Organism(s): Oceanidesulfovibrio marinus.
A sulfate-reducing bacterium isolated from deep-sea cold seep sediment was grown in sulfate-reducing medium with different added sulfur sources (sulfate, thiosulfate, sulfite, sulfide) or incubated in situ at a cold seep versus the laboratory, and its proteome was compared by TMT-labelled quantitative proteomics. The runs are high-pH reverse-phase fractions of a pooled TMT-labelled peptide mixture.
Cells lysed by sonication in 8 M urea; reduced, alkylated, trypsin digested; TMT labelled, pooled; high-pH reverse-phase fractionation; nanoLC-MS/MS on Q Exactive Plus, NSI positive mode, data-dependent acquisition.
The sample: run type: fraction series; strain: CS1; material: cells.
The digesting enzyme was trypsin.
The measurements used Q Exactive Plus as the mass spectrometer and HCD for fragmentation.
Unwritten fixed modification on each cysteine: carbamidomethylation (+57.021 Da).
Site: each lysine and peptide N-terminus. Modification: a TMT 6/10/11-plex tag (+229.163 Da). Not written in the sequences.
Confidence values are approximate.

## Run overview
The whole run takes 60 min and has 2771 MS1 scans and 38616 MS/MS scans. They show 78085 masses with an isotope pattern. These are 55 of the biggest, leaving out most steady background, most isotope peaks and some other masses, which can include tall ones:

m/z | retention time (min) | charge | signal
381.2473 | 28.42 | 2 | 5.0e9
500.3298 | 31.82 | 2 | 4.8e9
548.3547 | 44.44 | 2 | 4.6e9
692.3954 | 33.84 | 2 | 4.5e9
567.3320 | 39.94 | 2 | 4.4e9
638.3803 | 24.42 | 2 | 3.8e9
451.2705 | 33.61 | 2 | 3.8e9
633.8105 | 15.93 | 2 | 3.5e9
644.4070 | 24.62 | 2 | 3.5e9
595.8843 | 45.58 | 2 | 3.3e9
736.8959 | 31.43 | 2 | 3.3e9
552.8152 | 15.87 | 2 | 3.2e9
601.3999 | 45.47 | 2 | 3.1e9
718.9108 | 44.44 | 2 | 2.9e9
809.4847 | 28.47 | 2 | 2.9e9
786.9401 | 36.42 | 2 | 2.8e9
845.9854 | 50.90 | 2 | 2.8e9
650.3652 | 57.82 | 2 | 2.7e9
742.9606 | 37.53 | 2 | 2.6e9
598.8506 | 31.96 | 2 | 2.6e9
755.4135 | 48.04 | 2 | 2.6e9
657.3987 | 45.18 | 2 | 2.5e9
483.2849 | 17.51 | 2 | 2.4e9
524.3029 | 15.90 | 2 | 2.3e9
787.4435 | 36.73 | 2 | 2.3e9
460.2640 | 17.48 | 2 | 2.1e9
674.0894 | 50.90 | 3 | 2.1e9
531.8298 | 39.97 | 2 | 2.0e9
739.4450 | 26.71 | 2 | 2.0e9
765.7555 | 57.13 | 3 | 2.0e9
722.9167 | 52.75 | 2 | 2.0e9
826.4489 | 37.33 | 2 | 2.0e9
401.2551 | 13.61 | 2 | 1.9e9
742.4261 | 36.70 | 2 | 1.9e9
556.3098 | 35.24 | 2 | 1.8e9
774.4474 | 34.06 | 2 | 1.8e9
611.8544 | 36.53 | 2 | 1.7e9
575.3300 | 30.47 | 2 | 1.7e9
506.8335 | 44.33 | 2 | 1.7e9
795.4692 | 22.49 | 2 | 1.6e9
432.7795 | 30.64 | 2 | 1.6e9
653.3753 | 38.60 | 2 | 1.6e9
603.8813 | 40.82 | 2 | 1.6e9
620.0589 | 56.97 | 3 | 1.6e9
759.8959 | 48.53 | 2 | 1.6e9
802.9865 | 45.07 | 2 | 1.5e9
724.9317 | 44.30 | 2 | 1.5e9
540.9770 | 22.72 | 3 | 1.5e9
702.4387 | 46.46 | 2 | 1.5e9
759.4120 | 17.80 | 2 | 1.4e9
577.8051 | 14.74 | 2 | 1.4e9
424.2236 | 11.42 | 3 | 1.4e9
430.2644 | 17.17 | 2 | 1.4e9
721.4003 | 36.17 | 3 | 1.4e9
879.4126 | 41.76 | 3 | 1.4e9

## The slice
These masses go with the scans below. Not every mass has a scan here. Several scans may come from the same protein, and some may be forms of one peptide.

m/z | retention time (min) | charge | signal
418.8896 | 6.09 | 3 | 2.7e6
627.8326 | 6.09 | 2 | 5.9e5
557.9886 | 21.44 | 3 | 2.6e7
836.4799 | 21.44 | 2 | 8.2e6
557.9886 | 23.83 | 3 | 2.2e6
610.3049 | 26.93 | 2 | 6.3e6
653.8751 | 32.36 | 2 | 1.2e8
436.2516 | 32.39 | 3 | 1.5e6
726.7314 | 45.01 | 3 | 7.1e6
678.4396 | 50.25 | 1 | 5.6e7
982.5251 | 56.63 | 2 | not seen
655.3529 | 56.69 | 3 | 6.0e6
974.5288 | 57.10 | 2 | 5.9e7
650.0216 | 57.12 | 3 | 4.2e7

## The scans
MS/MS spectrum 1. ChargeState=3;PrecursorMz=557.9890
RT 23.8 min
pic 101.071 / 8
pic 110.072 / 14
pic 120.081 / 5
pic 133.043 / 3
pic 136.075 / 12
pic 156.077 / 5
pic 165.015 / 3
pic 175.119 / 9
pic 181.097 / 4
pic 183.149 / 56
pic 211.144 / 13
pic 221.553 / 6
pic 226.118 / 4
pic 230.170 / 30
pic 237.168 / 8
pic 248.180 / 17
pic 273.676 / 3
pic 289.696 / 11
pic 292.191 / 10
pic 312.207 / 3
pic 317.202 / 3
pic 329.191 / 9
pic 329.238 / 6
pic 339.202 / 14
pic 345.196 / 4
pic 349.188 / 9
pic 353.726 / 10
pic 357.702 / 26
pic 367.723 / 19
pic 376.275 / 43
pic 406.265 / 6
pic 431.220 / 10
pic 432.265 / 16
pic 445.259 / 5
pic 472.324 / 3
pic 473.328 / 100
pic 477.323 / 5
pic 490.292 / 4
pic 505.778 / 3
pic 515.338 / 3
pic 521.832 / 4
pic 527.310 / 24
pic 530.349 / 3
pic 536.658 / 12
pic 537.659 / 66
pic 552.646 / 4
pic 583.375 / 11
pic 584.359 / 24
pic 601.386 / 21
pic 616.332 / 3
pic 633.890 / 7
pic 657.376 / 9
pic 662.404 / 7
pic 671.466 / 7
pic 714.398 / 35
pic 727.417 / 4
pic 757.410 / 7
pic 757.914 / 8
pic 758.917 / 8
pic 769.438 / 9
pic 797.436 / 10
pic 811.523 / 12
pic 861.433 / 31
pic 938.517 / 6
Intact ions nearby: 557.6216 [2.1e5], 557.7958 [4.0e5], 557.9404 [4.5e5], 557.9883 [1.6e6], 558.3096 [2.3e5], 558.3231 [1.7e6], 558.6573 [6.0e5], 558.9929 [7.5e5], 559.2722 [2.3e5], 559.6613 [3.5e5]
Candidate sequences: {"TTPQGM[Oxidation]PIQPK": 0.99}
Protein: tRNA (N6-threonylcarbamoyladenosine(37)-N6)-methyltransferase TrmO (tsaA, A0A6P1ZCM4)
Identified fragments:
  101.071 immonium Q
  230.170 cleaved tag
  237.168 y2^2+
  339.202 int(PIQ)
  376.275 y1
  406.265 y5^2+
  432.265 b2
  473.328 y2
  536.658 parent-CH4SO^3+
  583.375 y3-H2O
  584.359 y3-NH3
  601.386 y3
  657.376 b4
  714.398 b5
  797.436 b6-CH4SO
  811.523 y5
  861.433 b6

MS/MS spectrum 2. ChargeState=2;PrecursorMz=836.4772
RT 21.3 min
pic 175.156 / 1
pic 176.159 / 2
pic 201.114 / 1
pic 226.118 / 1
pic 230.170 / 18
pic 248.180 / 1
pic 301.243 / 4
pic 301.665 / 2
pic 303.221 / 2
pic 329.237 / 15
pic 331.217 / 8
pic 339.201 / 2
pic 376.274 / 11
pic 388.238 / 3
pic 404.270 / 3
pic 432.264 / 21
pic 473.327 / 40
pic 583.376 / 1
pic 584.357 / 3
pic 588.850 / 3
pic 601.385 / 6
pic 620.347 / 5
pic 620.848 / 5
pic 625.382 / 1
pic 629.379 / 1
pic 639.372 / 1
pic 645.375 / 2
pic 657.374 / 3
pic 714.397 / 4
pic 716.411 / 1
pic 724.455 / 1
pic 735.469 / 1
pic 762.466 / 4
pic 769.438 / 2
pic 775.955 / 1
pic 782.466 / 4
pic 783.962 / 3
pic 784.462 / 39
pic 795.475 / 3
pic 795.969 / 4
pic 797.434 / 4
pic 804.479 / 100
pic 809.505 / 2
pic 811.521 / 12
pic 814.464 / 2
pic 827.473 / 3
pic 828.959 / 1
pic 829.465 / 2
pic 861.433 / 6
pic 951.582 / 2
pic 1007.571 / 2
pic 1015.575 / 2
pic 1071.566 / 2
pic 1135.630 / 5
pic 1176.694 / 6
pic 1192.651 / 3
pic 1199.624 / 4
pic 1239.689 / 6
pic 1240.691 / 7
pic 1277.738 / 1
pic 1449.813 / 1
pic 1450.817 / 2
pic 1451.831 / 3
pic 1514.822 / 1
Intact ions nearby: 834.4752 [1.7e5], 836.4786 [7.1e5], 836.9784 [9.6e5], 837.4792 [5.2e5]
The same neutral mass as scan 1, at another charge, but 2 min earlier. Recurring here: scan 1's b2, b4, b5, b6, y1, y2, y3 and y5.
Candidate sequences: {"TTPQGM[Oxidation]PIQPK": 0.99}
Protein: tRNA (N6-threonylcarbamoyladenosine(37)-N6)-methyltransferase TrmO (tsaA, A0A6P1ZCM4)
Identified fragments:
  230.170 cleaved tag
  303.221 a1
  331.217 b1
  339.201 int(PIQ)
  376.274 y1
  404.270 a2
  432.264 b2
  473.327 y2
  583.376 y3-H2O
  584.357 y3-NH3
  588.850 y9-CH4SO^2+
  601.385 y3
  620.848 y9^2+
  629.379 a4
  657.374 b4
  714.397 b5
  797.434 b6-CH4SO
  804.479 parent-CH4SO^2+
  811.521 y5
  827.473 parent-H2O^2+
  861.433 b6
  951.582 y7-CH4SO
  1007.571 b8-CH4SO
  1015.575 y7
  1071.566 b8
  1135.630 b9-CH4SO
  1176.694 y9-CH4SO
  1199.624 b9
  1240.691 y9
  1277.738 y10-CH4SO

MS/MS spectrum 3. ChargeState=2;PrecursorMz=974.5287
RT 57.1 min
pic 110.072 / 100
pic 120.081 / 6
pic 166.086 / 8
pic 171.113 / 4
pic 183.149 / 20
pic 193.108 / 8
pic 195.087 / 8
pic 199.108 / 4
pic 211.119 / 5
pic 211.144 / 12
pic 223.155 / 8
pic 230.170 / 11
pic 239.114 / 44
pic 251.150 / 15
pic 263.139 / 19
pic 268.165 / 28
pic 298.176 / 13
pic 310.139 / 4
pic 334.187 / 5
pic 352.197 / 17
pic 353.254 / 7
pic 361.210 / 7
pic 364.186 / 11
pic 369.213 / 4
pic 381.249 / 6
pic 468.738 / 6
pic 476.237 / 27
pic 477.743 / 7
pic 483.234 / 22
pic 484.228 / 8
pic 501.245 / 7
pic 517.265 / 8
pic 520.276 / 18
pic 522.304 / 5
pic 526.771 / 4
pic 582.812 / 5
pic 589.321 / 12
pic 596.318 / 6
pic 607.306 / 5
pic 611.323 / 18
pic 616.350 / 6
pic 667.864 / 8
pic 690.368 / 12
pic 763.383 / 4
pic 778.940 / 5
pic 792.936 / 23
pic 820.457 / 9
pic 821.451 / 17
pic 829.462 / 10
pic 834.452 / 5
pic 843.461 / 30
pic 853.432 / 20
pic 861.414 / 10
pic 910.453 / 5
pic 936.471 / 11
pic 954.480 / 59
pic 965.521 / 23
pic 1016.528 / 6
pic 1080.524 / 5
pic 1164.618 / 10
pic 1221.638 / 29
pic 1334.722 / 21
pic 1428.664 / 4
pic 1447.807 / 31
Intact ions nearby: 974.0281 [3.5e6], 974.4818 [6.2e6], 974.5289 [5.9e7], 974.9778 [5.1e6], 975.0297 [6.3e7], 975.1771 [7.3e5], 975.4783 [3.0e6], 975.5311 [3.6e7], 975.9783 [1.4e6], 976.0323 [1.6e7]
Candidate sequences: {"MDITYTPIGILHTPF": 0.99}
Protein: tRNA (N6-threonylcarbamoyladenosine(37)-N6)-methyltransferase TrmO (tsaA, A0A6P1ZCM4)
Identified fragments:
  110.072 immonium H
  120.081 immonium F
  166.086 y1
  171.113 int(IG)
  183.149 int(PI-CO)
  199.108 int(TP)
  211.119 int(HT-CO)
  211.144 int(PI)
  223.155 int(LH-CO)
  230.170 cleaved tag
  239.114 int(HT)
  251.150 int(LH)
  263.139 y2
  268.165 int(PIG)
  334.187 int(LHT-H2O)
  352.197 int(LHT)
  361.210 b1
  364.186 y3
  369.213 int(TPIG)
  381.249 int(PIGI)
  476.237 b2
  483.234 y4-H2O
  501.245 y4
  589.321 b3
  596.318 y5-H2O
  690.368 b4
  792.936 b12^2+
  834.452 b13-H2O^2+
  843.461 b13^2+
  853.432 b5
  936.471 b6-H2O
  954.480 b6
  965.521 parent-H2O^2+
  1164.618 b8
  1221.638 b9
  1334.722 b10
  1447.807 b11

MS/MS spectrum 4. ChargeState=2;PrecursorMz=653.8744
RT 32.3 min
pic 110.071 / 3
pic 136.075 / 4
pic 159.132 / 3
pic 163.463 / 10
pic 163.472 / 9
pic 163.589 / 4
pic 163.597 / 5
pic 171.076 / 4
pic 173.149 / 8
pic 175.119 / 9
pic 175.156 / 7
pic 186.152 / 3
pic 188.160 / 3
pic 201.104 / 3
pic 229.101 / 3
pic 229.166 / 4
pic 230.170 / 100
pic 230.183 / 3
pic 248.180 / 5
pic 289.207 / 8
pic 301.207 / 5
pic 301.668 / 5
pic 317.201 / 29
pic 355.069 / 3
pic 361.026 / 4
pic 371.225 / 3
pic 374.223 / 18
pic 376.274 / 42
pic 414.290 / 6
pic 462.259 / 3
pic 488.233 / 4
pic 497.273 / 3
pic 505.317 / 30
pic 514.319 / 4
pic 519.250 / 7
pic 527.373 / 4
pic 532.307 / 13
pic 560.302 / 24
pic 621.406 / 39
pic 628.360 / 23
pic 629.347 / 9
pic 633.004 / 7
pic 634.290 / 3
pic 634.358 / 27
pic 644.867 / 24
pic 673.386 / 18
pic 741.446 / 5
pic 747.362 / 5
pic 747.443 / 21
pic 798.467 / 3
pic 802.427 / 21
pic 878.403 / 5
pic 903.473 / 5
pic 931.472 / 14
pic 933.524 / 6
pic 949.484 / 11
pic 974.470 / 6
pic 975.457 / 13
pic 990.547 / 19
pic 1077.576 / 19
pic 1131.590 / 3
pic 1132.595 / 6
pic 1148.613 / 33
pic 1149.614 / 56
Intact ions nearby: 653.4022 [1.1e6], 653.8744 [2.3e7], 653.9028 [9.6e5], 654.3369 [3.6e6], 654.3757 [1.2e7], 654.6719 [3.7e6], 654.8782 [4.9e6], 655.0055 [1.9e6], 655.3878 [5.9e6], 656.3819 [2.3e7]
Candidate sequences: {"SGWLEEK": 0.99}
Protein: tRNA (N6-threonylcarbamoyladenosine(37)-N6)-methyltransferase TrmO (tsaA, A0A6P1ZCM4)
Identified fragments:
  230.170 cleaved tag
  289.207 a1
  317.201 b1
  374.223 b2
  376.274 y1
  505.317 y2
  532.307 a3
  560.302 b3
  634.358 y3
  644.867 parent-H2O^2+
  673.386 b4
  747.443 y4
  802.427 b5
  903.473 a6
  931.472 b6
  933.524 y5
  990.547 y6

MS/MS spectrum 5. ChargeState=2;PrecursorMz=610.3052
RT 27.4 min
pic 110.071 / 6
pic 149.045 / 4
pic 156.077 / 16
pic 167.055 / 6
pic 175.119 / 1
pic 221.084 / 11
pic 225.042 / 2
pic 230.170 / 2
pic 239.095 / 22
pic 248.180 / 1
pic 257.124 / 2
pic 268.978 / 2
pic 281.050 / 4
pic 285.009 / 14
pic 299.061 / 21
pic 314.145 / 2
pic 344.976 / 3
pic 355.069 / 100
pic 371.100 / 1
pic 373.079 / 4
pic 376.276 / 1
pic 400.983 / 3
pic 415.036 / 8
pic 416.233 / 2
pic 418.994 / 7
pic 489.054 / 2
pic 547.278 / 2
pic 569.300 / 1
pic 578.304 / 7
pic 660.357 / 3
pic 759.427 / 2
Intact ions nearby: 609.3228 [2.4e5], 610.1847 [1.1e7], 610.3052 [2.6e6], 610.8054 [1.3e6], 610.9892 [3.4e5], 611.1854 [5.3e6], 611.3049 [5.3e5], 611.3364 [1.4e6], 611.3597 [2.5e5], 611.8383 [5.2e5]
Candidate sequences: none found

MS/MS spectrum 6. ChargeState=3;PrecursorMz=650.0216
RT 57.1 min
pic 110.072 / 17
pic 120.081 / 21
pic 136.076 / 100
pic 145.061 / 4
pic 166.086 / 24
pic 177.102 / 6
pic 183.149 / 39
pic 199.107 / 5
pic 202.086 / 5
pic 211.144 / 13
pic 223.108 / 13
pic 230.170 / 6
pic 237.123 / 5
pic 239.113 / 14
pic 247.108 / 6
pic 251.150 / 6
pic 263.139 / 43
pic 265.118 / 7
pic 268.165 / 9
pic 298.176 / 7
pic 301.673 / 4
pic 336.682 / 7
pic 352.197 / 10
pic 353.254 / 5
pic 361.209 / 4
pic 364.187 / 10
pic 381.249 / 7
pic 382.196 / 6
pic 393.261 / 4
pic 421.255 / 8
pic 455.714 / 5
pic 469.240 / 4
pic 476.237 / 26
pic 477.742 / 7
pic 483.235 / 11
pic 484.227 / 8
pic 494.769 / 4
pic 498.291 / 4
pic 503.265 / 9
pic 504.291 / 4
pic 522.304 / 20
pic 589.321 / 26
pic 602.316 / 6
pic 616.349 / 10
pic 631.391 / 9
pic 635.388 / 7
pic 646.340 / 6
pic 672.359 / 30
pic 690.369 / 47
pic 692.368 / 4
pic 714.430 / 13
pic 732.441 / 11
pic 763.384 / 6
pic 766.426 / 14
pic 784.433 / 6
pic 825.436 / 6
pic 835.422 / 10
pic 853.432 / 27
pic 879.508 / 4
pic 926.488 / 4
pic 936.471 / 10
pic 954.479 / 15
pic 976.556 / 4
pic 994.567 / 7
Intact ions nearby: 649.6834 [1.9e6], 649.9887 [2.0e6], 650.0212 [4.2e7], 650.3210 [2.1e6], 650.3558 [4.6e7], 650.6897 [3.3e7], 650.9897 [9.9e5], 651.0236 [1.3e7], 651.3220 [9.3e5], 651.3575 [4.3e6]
Same neutral mass as scan 3, in a different charge state and at about the same time. The peaks in common include scan 3's b2, b3, b4, b5, b6, y1, y2 and y3.
Candidate sequences: {"MDITYTPIGILHTPF": 0.99}
Protein: tRNA (N6-threonylcarbamoyladenosine(37)-N6)-methyltransferase TrmO (tsaA, A0A6P1ZCM4)
Identified fragments:
  110.072 immonium H
  120.081 immonium F
  136.076 immonium Y
  166.086 y1
  183.149 int(PI-CO)
  199.107 int(TP)
  211.144 int(PI)
  230.170 cleaved tag
  237.123 int(TY-CO)
  239.113 int(HT)
  247.108 int(TY-H2O)
  251.150 int(LH)
  263.139 y2
  265.118 int(TY)
  268.165 int(PIG)
  352.197 int(LHT)
  361.209 b1
  364.187 y3
  381.249 int(PIGI)
  421.255 int(GILH)
  476.237 b2
  483.235 y4-H2O
  589.321 b3
  631.391 int(PIGILH)
  672.359 b4-H2O
  690.369 b4
  766.426 y7-H2O
  784.433 y7
  825.436 a5
  835.422 b5-H2O
  853.432 b5
  879.508 y8-H2O
  926.488 a6
  936.471 b6-H2O
  954.479 b6
  976.556 y9-H2O
  994.567 y9

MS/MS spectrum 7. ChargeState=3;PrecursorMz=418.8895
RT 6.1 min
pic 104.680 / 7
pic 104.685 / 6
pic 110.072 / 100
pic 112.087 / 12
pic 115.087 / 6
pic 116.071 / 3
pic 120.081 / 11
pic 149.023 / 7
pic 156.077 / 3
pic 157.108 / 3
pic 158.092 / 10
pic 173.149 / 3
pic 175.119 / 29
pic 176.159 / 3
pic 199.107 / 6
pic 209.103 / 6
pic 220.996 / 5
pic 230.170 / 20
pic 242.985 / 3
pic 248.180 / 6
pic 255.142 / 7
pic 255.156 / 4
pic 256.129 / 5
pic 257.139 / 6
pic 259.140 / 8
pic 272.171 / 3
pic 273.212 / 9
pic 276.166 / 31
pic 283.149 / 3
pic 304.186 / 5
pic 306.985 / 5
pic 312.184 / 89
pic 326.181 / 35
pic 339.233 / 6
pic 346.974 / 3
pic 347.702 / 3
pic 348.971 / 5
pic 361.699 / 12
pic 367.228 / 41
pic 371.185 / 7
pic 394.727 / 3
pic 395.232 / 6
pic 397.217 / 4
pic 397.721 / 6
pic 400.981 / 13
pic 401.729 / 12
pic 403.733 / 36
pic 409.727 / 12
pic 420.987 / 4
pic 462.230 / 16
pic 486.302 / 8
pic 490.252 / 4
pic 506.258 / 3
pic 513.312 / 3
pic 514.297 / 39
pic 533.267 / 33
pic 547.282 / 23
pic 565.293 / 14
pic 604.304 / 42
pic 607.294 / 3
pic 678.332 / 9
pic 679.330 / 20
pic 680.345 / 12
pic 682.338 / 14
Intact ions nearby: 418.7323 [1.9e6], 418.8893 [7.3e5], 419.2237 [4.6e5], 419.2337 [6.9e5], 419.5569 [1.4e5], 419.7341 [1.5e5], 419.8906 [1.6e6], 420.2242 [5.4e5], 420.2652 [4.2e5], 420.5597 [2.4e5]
Candidate sequences: {"HFHAAGETR": 0.99}
Protein: tRNA (N6-threonylcarbamoyladenosine(37)-N6)-methyltransferase TrmO (tsaA, A0A6P1ZCM4)
Identified fragments:
  110.072 immonium H
  112.087 immonium R-NH3
  120.081 immonium F
  157.108 y1-H2O
  158.092 y1-NH3
  175.119 y1
  209.103 int(HA)
  230.170 cleaved tag
  259.140 y2-NH3
  276.166 y2
  326.181 b3^2+
  339.233 a1
  361.699 b4^2+
  367.228 b1
  371.185 y7^2+
  397.217 b5^2+
  462.230 y4
  486.302 a2
  490.252 b7^2+
  514.297 b2
  533.267 y5
  604.304 y6

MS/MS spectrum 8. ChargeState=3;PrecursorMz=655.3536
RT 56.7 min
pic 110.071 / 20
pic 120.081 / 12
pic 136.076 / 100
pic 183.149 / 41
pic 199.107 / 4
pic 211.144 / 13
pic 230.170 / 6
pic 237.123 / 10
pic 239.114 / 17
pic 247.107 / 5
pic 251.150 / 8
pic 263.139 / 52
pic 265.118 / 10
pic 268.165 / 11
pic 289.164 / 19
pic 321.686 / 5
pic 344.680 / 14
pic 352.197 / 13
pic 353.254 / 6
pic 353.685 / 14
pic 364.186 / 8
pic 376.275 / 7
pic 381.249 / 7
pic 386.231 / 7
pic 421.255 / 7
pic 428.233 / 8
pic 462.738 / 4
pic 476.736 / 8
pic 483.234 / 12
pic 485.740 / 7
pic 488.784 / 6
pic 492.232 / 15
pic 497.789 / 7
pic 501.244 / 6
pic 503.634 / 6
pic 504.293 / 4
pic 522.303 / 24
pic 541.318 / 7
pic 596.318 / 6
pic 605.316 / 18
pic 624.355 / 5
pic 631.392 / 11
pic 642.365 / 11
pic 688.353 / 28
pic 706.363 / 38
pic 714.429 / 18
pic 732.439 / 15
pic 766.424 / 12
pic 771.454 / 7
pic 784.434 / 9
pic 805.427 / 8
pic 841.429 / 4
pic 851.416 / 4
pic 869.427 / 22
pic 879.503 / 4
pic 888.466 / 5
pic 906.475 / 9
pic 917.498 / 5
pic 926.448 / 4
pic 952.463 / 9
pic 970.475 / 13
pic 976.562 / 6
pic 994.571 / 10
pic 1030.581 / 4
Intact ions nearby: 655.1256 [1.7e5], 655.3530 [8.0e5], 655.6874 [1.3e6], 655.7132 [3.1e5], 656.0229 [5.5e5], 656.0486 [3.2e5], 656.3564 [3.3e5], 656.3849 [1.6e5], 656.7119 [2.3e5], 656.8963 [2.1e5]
Relative to scan 6, the neutral mass is about 16.00 Da heavier. Recurring here: scan 6's y2, y3, y7 and y9. Shifted by that mass: that scan's b2 to 492.232, b3 to 605.316, b4 to 706.363, b5 to 869.427, b6 to 970.475.
Candidate sequences: {"M[Oxidation]DITYTPIGILHTPF": 0.99}
Protein: tRNA (N6-threonylcarbamoyladenosine(37)-N6)-methyltransferase TrmO (tsaA, A0A6P1ZCM4)
Identified fragments:
  110.071 immonium H
  120.081 immonium F
  136.076 immonium Y
  183.149 int(PI-CO)
  199.107 int(TP)
  211.144 int(PI)
  230.170 cleaved tag
  237.123 int(TY-CO)
  239.114 int(HT)
  247.107 int(TY-H2O)
  251.150 int(LH)
  263.139 y2
  265.118 int(TY)
  268.165 int(PIG)
  352.197 int(LHT)
  364.186 y3
  381.249 int(PIGI)
  421.255 int(GILH)
  428.233 b2-CH4SO
  483.234 y4-H2O
  488.784 y9-H2O^2+
  492.232 b2
  497.789 y9^2+
  501.244 y4
  541.318 b3-CH4SO
  596.318 y5-H2O
  605.316 b3
  631.392 int(PIGILH)
  642.365 b4-CH4SO
  688.353 b4-H2O
  706.363 b4
  766.424 y7-H2O
  784.434 y7
  805.427 b5-CH4SO
  841.429 a5
  851.416 b5-H2O
  869.427 b5
  879.503 y8-H2O
  906.475 b6-CH4SO
  952.463 b6-H2O
  970.475 b6
  976.562 y9-H2O
  994.571 y9

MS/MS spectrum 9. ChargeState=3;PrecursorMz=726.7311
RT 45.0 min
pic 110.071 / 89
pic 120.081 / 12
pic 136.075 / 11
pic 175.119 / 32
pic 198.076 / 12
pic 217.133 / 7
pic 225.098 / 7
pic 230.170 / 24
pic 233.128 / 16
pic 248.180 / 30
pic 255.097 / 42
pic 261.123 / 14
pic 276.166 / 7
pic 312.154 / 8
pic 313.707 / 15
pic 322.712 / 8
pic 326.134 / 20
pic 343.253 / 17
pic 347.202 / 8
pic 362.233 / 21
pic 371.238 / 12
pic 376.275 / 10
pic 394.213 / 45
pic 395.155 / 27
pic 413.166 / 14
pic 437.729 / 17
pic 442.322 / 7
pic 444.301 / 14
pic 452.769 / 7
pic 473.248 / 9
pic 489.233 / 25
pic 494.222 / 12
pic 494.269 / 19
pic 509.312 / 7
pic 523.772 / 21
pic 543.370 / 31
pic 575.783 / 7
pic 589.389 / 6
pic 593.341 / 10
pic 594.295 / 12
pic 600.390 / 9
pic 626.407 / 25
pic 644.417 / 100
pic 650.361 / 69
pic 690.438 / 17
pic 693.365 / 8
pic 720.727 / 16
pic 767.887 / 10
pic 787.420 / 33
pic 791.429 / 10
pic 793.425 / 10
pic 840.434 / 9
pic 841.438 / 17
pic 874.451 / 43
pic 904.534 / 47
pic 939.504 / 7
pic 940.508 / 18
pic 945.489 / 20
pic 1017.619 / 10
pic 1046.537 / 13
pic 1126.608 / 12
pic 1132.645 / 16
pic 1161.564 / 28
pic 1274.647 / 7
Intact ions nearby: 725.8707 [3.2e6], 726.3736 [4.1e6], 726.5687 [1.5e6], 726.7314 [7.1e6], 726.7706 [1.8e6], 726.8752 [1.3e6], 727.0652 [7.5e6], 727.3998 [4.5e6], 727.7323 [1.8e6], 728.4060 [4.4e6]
Candidate sequences: {"LTVTPYLDTASHGVFATR": 0.99}
Protein: tRNA (N6-threonylcarbamoyladenosine(37)-N6)-methyltransferase TrmO (tsaA, A0A6P1ZCM4)
Identified fragments:
  110.071 immonium H
  120.081 immonium F
  136.075 immonium Y
  175.119 y1
  225.098 int(SH)
  230.170 cleaved tag
  233.128 int(PY-CO)
  261.123 int(PY)
  276.166 y2
  343.253 b1
  347.202 y3
  394.213 y7^2+
  437.729 y8^2+
  444.301 b2
  473.248 y9^2+
  489.233 int(PYLD)
  494.269 y4
  523.772 y10^2+
  543.370 b3
  593.341 y5
  626.407 b4-H2O
  644.417 b4
  650.361 y6
  720.727 parent-H2O^3+
  767.887 y14^2+
  787.420 y7
  793.425 b13^2+
  874.451 y8
  904.534 b6
  945.489 y9
  1017.619 b7
  1046.537 y10
  1132.645 b8
  1161.564 y11
  1274.647 y12

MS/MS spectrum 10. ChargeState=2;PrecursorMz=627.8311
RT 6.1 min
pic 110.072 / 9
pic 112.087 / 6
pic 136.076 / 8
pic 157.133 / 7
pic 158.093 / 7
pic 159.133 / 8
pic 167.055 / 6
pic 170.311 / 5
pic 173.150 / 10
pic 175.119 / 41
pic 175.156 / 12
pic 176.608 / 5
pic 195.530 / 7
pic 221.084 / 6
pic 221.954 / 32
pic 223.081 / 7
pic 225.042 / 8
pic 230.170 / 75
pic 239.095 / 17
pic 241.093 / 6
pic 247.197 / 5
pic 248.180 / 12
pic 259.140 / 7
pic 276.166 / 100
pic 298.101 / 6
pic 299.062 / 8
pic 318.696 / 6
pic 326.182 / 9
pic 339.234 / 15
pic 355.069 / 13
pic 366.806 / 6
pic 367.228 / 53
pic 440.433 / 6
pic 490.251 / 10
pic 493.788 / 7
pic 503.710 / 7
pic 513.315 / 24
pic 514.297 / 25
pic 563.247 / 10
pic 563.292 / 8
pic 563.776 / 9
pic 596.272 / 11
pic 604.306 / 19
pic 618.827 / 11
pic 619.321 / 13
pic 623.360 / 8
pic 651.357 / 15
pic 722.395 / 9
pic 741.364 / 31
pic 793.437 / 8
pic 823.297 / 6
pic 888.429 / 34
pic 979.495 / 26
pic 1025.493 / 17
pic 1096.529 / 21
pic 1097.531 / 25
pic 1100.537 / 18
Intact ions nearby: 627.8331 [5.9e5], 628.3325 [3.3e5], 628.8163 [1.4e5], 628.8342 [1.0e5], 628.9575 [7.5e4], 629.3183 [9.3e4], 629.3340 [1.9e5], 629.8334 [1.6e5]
Same neutral mass as scan 7, in a different charge state and at about the same time. Recurring here: that scan's b1, b2, b7^2+, y1, y2 and y6.
Candidate sequences: {"HFHAAGETR": 0.99}
Protein: tRNA (N6-threonylcarbamoyladenosine(37)-N6)-methyltransferase TrmO (tsaA, A0A6P1ZCM4)
Identified fragments:
  110.072 immonium H
  112.087 immonium R-NH3
  158.093 y1-NH3
  175.119 y1
  230.170 cleaved tag
  259.140 y2-NH3
  276.166 y2
  339.234 a1
  367.228 b1
  490.251 b7^2+
  514.297 b2
  604.306 y6
  618.827 parent-H2O^2+
  619.321 parent-NH3^2+
  623.360 a3
  651.357 b3
  722.395 b4
  741.364 y7
  793.437 b5
  888.429 y8
  979.495 b7

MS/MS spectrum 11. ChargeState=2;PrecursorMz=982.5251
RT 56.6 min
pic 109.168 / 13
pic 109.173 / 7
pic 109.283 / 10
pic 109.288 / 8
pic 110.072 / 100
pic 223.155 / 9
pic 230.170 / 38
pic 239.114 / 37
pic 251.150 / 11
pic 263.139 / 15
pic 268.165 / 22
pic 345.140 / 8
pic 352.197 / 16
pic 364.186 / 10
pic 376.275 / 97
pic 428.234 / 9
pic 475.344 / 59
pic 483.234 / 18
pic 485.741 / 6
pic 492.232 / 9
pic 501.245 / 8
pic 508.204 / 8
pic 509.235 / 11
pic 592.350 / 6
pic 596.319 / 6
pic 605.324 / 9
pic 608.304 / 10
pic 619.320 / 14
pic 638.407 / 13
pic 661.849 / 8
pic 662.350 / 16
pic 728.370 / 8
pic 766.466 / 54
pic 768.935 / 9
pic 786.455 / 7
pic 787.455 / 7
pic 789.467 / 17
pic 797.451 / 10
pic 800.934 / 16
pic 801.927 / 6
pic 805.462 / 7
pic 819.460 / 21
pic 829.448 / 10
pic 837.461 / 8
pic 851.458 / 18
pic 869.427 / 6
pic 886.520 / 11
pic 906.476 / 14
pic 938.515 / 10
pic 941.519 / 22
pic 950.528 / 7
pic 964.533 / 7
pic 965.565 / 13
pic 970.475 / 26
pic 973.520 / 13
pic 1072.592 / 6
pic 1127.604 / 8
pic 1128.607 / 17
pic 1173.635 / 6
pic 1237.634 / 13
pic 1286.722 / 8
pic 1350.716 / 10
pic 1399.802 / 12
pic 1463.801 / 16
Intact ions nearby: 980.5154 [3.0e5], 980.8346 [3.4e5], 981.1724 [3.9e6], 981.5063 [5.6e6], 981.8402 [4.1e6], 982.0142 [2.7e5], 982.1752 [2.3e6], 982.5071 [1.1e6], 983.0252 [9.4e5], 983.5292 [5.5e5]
Same neutral mass as scan 8, at another charge and at about the same time. Shared peaks include scan 8's b2, b5, b6, y2, y3 and y4.
Candidate sequences: {"M[Oxidation]DITYTPIGILHTPF": 0.99}
Protein: tRNA (N6-threonylcarbamoyladenosine(37)-N6)-methyltransferase TrmO (tsaA, A0A6P1ZCM4)
Identified fragments:
  110.072 immonium H
  230.170 cleaved tag
  263.139 y2
  268.165 int(PIG)
  352.197 int(LHT)
  364.186 y3
  428.234 b2-CH4SO
  483.234 y4-H2O
  492.232 b2
  501.245 y4
  596.319 y5-H2O
  800.934 b12^2+
  851.458 b13^2+
  869.427 b5
  906.476 b6-CH4SO
  950.528 parent-CH4SO^2+
  970.475 b6
  973.520 parent-H2O^2+
  1173.635 b9-CH4SO
  1237.634 b9
  1286.722 b10-CH4SO
  1350.716 b10
  1399.802 b11-CH4SO
  1463.801 b11

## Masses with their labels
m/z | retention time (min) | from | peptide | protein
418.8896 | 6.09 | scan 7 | HFHAAGETR | tsaA
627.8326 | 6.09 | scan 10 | HFHAAGETR | tsaA
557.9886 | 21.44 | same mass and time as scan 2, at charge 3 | TTPQGM[Oxidation]PIQPK | tsaA
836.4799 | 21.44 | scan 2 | TTPQGM[Oxidation]PIQPK | tsaA
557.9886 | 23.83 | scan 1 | TTPQGM[Oxidation]PIQPK | tsaA
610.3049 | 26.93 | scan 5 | not assigned | -
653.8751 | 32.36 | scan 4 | SGWLEEK | tsaA
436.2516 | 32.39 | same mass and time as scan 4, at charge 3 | SGWLEEK | tsaA
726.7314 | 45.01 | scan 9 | LTVTPYLDTASHGVFATR | tsaA
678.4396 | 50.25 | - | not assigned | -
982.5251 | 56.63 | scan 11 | M[Oxidation]DITYTPIGILHTPF | tsaA
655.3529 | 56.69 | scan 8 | M[Oxidation]DITYTPIGILHTPF | tsaA
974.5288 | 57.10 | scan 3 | MDITYTPIGILHTPF | tsaA
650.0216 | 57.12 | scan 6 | MDITYTPIGILHTPF | tsaA

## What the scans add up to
- Scans 1, 2, 3, 4, 6, 7, 8, 9, 10 and 11: 5 peptides of tRNA (N6-threonylcarbamoyladenosine(37)-N6)-methyltransferase TrmO (tsaA, A0A6P1ZCM4). These scans cover residues 1-26, 59-85 and 140-146 of its 173 residues.